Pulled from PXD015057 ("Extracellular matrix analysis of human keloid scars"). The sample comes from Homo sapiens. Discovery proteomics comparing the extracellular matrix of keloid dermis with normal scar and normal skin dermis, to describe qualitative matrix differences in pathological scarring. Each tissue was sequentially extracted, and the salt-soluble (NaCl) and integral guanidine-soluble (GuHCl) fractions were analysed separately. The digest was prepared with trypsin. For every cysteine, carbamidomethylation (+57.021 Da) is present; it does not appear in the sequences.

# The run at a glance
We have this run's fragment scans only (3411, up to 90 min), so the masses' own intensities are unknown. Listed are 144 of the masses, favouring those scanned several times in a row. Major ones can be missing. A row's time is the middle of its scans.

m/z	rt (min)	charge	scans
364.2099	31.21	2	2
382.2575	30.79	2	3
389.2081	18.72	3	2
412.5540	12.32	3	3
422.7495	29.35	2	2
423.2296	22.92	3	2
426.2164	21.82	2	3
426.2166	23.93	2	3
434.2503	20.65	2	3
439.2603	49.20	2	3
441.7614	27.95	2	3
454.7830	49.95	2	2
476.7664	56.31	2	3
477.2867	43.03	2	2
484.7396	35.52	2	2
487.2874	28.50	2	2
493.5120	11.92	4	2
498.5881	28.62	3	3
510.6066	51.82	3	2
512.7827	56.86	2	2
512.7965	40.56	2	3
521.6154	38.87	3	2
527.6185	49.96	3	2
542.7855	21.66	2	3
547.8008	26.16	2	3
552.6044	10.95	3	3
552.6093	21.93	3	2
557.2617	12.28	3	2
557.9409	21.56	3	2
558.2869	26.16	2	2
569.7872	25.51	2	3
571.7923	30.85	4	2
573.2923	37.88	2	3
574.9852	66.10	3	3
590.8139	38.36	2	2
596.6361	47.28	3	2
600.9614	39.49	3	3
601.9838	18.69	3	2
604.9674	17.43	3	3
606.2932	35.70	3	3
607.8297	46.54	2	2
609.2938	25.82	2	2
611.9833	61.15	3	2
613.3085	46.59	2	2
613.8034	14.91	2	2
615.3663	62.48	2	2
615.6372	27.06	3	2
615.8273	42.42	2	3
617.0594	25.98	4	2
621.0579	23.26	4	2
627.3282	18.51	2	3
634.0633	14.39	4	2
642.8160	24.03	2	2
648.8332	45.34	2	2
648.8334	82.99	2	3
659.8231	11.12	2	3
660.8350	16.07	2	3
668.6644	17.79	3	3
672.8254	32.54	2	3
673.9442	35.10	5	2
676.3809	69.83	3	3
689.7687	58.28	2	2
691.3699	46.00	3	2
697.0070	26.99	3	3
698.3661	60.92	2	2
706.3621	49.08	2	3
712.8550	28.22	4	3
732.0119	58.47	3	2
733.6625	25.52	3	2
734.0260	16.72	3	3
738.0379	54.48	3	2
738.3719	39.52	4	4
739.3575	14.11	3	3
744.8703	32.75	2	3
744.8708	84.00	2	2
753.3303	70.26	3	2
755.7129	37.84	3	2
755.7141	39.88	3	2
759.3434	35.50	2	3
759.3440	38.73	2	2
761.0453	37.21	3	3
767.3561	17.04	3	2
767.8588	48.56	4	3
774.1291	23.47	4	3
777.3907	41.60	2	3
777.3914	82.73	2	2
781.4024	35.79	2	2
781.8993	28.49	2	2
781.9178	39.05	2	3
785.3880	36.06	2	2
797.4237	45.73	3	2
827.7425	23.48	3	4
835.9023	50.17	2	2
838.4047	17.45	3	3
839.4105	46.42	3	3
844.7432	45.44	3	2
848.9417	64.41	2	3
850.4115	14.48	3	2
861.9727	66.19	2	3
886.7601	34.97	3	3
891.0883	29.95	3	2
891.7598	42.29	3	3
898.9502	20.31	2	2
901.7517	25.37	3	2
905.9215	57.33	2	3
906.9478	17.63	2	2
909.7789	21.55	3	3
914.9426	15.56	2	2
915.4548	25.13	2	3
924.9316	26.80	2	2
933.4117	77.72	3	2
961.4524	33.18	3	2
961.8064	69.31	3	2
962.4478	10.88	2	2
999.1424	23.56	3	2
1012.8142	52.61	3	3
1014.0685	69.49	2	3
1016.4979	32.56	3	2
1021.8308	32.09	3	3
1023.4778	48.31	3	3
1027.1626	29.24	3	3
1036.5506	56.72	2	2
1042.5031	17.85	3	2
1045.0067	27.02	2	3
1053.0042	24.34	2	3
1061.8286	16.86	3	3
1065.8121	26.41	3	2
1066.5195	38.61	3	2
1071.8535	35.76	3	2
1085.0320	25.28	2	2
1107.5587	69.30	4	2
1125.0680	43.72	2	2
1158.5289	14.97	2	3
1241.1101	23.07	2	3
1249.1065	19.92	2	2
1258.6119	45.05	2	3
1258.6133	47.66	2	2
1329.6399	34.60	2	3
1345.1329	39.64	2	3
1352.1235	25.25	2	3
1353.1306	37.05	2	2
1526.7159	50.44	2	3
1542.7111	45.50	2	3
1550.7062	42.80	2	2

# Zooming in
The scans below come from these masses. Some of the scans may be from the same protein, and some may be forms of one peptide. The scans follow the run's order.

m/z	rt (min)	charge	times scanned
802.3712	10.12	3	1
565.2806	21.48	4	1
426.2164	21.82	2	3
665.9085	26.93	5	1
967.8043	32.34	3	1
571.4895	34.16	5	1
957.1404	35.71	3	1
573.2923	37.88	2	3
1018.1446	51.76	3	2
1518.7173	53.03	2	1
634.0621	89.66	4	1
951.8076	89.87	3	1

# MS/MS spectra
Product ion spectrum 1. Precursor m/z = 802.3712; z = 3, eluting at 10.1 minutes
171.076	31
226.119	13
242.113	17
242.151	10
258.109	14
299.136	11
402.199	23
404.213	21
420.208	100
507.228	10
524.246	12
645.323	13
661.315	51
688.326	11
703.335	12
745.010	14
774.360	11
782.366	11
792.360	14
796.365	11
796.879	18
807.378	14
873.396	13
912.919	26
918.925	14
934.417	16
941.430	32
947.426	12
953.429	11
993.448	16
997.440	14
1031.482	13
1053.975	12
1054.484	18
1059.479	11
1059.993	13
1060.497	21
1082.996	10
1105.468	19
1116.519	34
Best hit: not identified

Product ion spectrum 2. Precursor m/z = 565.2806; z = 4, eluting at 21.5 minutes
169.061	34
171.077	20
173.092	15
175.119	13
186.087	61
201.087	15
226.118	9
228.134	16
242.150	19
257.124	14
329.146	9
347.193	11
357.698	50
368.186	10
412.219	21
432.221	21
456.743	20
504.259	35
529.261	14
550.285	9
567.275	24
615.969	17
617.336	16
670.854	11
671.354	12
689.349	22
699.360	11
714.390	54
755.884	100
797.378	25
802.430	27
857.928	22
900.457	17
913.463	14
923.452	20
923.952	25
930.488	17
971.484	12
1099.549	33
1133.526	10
Best hit: GQAGVMGFP[Oxidation]GP[Oxidation]KGAAGEPGKAGER
Confidence in the match: leaning, 75%
From: Collagen alpha-1(I) chain (COL1A1, P02452), if the peptide is right
Fragment assignments: 169.06 [b2-NH3], 171.08 [int. P[Oxidation]G], 175.12 [y1], 186.09 [b2], 228.13 [int. AGV], 242.15 [int. P[Oxidation]K], 257.12 [b3], 329.15 [int. AAGE], 357.70 [y7++], 412.22 [int. P[Oxidation]GP[Oxidation]K], 432.22 [y4], 504.26 [y16+++], 615.97 [y19+++], 617.34 [y6], 670.85 [y14++], 671.35 [y14++ M+1], 699.36 [y15++], 714.39 [y7], 755.88 [y16++], 857.93 [y18++], 900.46 [y9], 923.45 [y19++], 923.95 [y19++ M+1], 971.48 [y10], 1099.55 [y12]

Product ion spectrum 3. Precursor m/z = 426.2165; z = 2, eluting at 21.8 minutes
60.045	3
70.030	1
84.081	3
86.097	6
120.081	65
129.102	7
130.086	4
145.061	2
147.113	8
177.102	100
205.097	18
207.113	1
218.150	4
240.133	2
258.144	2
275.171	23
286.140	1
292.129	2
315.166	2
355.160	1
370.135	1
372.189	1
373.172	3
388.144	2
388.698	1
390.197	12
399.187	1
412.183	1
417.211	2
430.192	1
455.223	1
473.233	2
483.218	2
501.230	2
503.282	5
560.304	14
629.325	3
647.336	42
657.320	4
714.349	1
Best hit: GFSGLDGAK
Confidence in the match: confident, 99%
From: Collagen alpha-1(I) chain (COL1A1, P02452)
Fragment assignments: 60.05 [immonium S], 84.08 [immonium K-NH3], 86.10 [immonium L/I], 120.08 [immonium F], 129.10 [y1-H2O], 130.09 [y1-NH3], 145.06 [int. SG], 147.11 [y1], 177.10 [a2], 205.10 [b2], 218.15 [y2], 258.14 [y3-NH3], 275.17 [y3], 286.14 [int. GLD], 292.13 [b3], 315.17 [y7-H2O++], 372.19 [y4-H2O], 373.17 [y4-NH3], 388.70 [y8-H2O++], 390.20 [y4], 417.21 [p-H2O++], 503.28 [y5], 560.30 [y6], 629.33 [y7-H2O], 647.34 [y7]

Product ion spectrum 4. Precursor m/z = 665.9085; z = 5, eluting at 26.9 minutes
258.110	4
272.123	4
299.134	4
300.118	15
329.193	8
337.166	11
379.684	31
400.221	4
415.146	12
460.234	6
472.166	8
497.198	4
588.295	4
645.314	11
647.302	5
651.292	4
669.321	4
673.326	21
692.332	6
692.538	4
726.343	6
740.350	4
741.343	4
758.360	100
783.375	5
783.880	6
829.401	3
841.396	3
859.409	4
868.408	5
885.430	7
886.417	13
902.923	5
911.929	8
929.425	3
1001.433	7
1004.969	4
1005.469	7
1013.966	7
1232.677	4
Best hit: GFSGLDGAKGDAGPAGPKGEP[Oxidation]GSP[Oxidation]GENGAP[Oxidation]GQMGPR
Confidence in the match: doubtful, 35%
From: Collagen alpha-1(I) chain (COL1A1, P02452), if the peptide is right
Fragment assignments: 258.11 [int. P[Oxidation]GS], 299.13 [int. P[Oxidation]GQ], 300.12 [int. GEP[Oxidation]], 329.19 [y3], 379.68 [y7++], 460.23 [y4], 588.30 [y5], 645.31 [y6], 647.30 [b22+++], 741.34 [y7-NH3], 758.36 [y7], 783.38 [b18-H2O++], 783.88 [b18-NH3++], 829.40 [y8], 885.43 [b20++], 886.42 [y9], 1004.97 [b23-H2O++], 1005.47 [b11], 1013.97 [b23++]

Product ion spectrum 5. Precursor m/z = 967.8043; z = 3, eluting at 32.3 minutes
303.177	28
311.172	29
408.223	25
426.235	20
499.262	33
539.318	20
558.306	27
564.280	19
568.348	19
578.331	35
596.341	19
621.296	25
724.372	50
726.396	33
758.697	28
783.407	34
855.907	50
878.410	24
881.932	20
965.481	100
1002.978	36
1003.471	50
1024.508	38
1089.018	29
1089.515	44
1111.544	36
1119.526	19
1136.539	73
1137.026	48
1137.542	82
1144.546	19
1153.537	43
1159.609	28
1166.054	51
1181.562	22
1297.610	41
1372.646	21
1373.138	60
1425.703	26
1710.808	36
Best hit: GLTGPIGP[Oxidation]P[Oxidation]GP[Oxidation]AGAP[Oxidation]GDKGESGPSGPAGPTGAR
Confidence in the match: doubtful, 35%
From: Collagen alpha-1(I) chain (COL1A1, P02452), if the peptide is right
Fragment assignments: 303.18 [y3], 311.17 [b4-H2O], 408.22 [b5-H2O], 426.24 [b5], 539.32 [b6], 558.31 [y6], 568.35 [a7], 578.33 [b7-H2O], 596.34 [b7], 726.40 [y8], 783.41 [y9], 855.91 [y19++], 1002.98 [y23-H2O++], 1003.47 [y23-NH3++], 1024.51 [y12], 1111.54 [y13], 1137.03 [b26++], 1144.55 [y26-H2O++], 1153.54 [y26++], 1297.61 [y15], 1425.70 [y16], 1710.81 [y19]

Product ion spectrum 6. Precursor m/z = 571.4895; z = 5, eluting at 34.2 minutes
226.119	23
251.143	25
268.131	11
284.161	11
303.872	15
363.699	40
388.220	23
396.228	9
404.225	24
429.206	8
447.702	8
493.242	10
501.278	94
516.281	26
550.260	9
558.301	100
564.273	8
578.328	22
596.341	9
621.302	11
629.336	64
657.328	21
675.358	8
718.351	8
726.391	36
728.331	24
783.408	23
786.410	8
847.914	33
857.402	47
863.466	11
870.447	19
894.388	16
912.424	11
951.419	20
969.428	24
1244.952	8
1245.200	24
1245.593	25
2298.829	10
Best hit: GLTGPIGPP[Oxidation]GPAGAPGDKGESGPSGPAGPTGAR
Confidence in the match: doubtful, 35%
From: Collagen alpha-1(I) chain (COL1A1, P02452), if the peptide is right
Fragment assignments: 226.12 [int. GPA], 251.14 [y5++], 268.13 [int. GPP[Oxidation]], 363.70 [y8++], 404.23 [y4], 493.24 [int. PP[Oxidation]GPAG], 501.28 [y5], 558.30 [y6], 578.33 [b7-H2O], 596.34 [b7], 629.34 [y7], 726.39 [y8], 783.41 [y9], 847.91 [y19++], 863.47 [b10], 870.45 [y10]

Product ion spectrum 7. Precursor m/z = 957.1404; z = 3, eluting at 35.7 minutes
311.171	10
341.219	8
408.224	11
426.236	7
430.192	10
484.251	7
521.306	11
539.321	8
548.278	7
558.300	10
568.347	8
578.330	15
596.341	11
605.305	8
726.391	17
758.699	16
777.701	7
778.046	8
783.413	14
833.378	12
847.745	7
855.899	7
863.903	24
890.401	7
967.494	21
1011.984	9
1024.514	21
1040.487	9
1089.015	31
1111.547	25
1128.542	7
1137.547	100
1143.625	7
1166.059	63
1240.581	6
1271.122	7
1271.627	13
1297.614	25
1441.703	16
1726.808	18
Best hit: unknown

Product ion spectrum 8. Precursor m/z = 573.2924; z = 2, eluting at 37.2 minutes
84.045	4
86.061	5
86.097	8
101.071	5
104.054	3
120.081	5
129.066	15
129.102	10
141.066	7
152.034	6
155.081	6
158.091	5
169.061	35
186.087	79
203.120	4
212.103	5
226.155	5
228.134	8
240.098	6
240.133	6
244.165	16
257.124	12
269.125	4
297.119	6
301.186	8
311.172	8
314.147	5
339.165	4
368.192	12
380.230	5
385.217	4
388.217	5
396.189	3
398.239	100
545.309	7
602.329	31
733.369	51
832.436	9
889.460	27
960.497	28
Best hit: GQAGVMGFPGPK
Confidence in the match: confident, 99%
From: Collagen alpha-1(I) chain (COL1A1, P02452)
Fragment assignments: 84.05 [immonium Q-NH3], 101.07 [immonium Q], 104.05 [immonium M], 120.08 [immonium F], 129.07 [int. AG], 129.10 [y1-H2O], 155.08 [int. PG], 158.09 [a2], 169.06 [b2-NH3], 186.09 [b2], 226.16 [y2-H2O], 228.13 [int. AGV], 240.10 [b3-NH3], 244.17 [y2], 257.12 [b3], 297.12 [b4-NH3], 301.19 [y3], 314.15 [b4], 380.23 [y4-H2O], 396.19 [b5-NH3], 398.24 [y4], 545.31 [y5], 602.33 [y6], 733.37 [y7], 832.44 [y8], 889.46 [y9], 960.50 [y10]

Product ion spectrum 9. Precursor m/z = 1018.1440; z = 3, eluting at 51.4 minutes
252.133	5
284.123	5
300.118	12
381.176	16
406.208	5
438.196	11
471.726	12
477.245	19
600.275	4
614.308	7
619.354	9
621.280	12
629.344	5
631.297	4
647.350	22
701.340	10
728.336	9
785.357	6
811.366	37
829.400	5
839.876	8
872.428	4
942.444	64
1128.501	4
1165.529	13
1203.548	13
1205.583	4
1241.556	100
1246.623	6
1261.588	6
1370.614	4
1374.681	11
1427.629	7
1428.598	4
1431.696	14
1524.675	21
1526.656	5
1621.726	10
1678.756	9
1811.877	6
Best hit: GLPGPPGAP[Oxidation]GPQGFQGPPGEP[Oxidation]GEP[Oxidation]GASGPMGPR
Confidence in the match: doubtful, 35%
From: Collagen alpha-1(I) chain (COL1A1, P02452), if the peptide is right
Fragment assignments: 252.13 [int. PGP], 284.12 [int. PGE], 300.12 [int. GEP[Oxidation]], 381.18 [int. PPGE], 406.21 [int. PGPPG], 471.73 [y10++], 477.25 [int. PGPPGA], 600.28 [int. P[Oxidation]GPQGF], 614.31 [y6], 619.35 [a8], 621.28 [y13++], 629.34 [b8-H2O], 647.35 [b8], 701.34 [y7], 811.37 [y17++], 829.40 [y9], 839.88 [y18++], 942.44 [y10], 1128.50 [y12], 1203.55 [y25++], 1241.56 [y13], 1246.62 [b14], 1370.61 [y14], 1374.68 [b15], 1427.63 [y15], 1431.70 [b16], 1524.68 [y16], 1621.73 [y17], 1678.76 [y18], 1811.88 [b20]

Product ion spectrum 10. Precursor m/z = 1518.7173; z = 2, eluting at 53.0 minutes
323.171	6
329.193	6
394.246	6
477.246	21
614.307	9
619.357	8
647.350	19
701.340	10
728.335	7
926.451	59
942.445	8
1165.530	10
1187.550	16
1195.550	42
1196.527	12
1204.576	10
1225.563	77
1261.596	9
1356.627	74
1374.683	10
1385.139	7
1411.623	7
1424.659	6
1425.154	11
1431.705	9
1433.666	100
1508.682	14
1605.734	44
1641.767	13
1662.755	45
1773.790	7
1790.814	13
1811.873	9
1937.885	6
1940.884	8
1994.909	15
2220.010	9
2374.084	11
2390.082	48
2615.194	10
Best hit: GLPGPPGAP[Oxidation]GPQGFQGPPGEP[Oxidation]GEPGASGPMGPR
Confidence in the match: leaning, 70%
From: Collagen alpha-1(I) chain (COL1A1, P02452), if the peptide is right
Fragment assignments: 323.17 [int. PPGA], 329.19 [y3], 477.25 [int. PGPPGA], 614.31 [y6], 619.36 [a8], 647.35 [b8], 701.34 [y7], 926.45 [y10], 1195.55 [y25++], 1225.56 [y13], 1356.63 [y29++], 1374.68 [b15], 1385.14 [y30++], 1411.62 [y15], 1424.66 [y31-H2O++], 1425.15 [y31-NH3++], 1431.71 [b16], 1433.67 [y31++], 1508.68 [y16], 1605.73 [y17], 1662.76 [y18], 1773.79 [y19-NH3], 1790.81 [y19], 1811.87 [b20], 1937.89 [y20], 1994.91 [y21], 2220.01 [y23], 2390.08 [y25], 2615.19 [y28]

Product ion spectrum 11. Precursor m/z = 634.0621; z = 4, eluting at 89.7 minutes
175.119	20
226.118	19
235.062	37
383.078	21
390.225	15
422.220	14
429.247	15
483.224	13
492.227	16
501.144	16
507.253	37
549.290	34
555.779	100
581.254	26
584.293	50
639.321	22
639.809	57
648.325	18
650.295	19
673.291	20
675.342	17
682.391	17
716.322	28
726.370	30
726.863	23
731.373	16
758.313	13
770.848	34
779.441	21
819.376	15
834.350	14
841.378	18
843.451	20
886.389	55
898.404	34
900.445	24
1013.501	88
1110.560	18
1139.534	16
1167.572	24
Best hit: GDTGAKGEP[Oxidation]GPVGVQGPP[Oxidation]GPAGEEGKR
Confidence in the match: tentative, 40%
From: Collagen alpha-1(I) chain (COL1A1, P02452), if the peptide is right
Fragment assignments: 175.12 [y1], 226.12 [int. GPA], 422.22 [y8++], 483.22 [b11-H2O++], 492.23 [b11++], 507.25 [y10++], 555.78 [y11++], 584.29 [y12++], 639.32 [y13-H2O++], 639.81 [y13-NH3++], 648.33 [y13++], 675.34 [y6], 716.32 [b8], 726.37 [y15++], 886.39 [b10], 900.45 [y9], 1013.50 [y10], 1110.56 [y11], 1139.53 [b13], 1167.57 [y12]

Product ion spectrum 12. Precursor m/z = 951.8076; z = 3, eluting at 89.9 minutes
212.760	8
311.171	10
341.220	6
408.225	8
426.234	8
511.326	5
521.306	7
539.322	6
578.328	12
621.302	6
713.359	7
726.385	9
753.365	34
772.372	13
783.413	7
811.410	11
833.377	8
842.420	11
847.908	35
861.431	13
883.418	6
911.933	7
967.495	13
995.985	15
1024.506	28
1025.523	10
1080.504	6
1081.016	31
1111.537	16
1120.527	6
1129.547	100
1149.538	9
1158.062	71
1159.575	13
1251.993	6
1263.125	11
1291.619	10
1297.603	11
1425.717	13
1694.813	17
Best hit: GLTGPIGPP[Oxidation]GPAGAPGDKGESGPSGPAGPTGAR
Confidence in the match: leaning, 70%
From: Collagen alpha-1(I) chain (COL1A1, P02452), if the peptide is right
Fragment assignments: 311.17 [b4-H2O], 408.23 [b5-H2O], 426.23 [b5], 511.33 [a6], 521.31 [b6-H2O], 539.32 [b6], 578.33 [b7-H2O], 713.36 [y16++], 726.39 [y8], 783.41 [y9], 847.91 [y19++], 883.42 [y20++], 911.93 [y21++], 967.50 [y11], 995.99 [y23++], 1024.51 [y12], 1081.02 [y25++], 1111.54 [y13], 1120.53 [y26-H2O++], 1129.55 [y26++], 1149.54 [y27-NH3++], 1158.06 [y27++], 1263.13 [y29++], 1291.62 [y30++], 1297.60 [y15], 1425.72 [y16], 1694.81 [y19]

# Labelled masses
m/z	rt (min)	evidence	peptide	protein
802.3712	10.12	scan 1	not assigned	-
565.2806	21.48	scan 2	GQAGVMGFP[Oxidation]GP[Oxidation]KGAAGEPGKAGER (uncertain)	COL1A1, if the peptide is right
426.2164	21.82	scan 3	GFSGLDGAK	COL1A1
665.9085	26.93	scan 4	GFSGLDGAKGDAGPAGPKGEP[Oxidation]GSP[Oxidation]GENGAP[Oxidation]GQMGPR (only a guess)	COL1A1, if the peptide is right
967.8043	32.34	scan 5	GLTGPIGP[Oxidation]P[Oxidation]GP[Oxidation]AGAP[Oxidation]GDKGESGPSGPAGPTGAR (only a guess)	COL1A1, if the peptide is right
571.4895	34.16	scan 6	GLTGPIGPP[Oxidation]GPAGAPGDKGESGPSGPAGPTGAR (only a guess)	COL1A1, if the peptide is right
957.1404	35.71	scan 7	not assigned	-
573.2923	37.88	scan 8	GQAGVMGFPGPK	COL1A1
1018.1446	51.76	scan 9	GLPGPPGAP[Oxidation]GPQGFQGPPGEP[Oxidation]GEP[Oxidation]GASGPMGPR (only a guess)	COL1A1, if the peptide is right
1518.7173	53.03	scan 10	GLPGPPGAP[Oxidation]GPQGFQGPPGEP[Oxidation]GEPGASGPMGPR (uncertain)	COL1A1, if the peptide is right
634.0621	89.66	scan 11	GDTGAKGEP[Oxidation]GPVGVQGPP[Oxidation]GPAGEEGKR (only a guess)	COL1A1, if the peptide is right
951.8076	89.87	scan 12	GLTGPIGPP[Oxidation]GPAGAPGDKGESGPSGPAGPTGAR (uncertain)	COL1A1, if the peptide is right

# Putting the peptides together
- Scans 3 and 8: 2 peptides of Collagen alpha-1(I) chain (COL1A1, P02452). These scans cover residues 269-277 and 575-586 of its 1464 residues. Scans 2, 4, 5, 6, 9, 10, 11 and 12 may belong here too.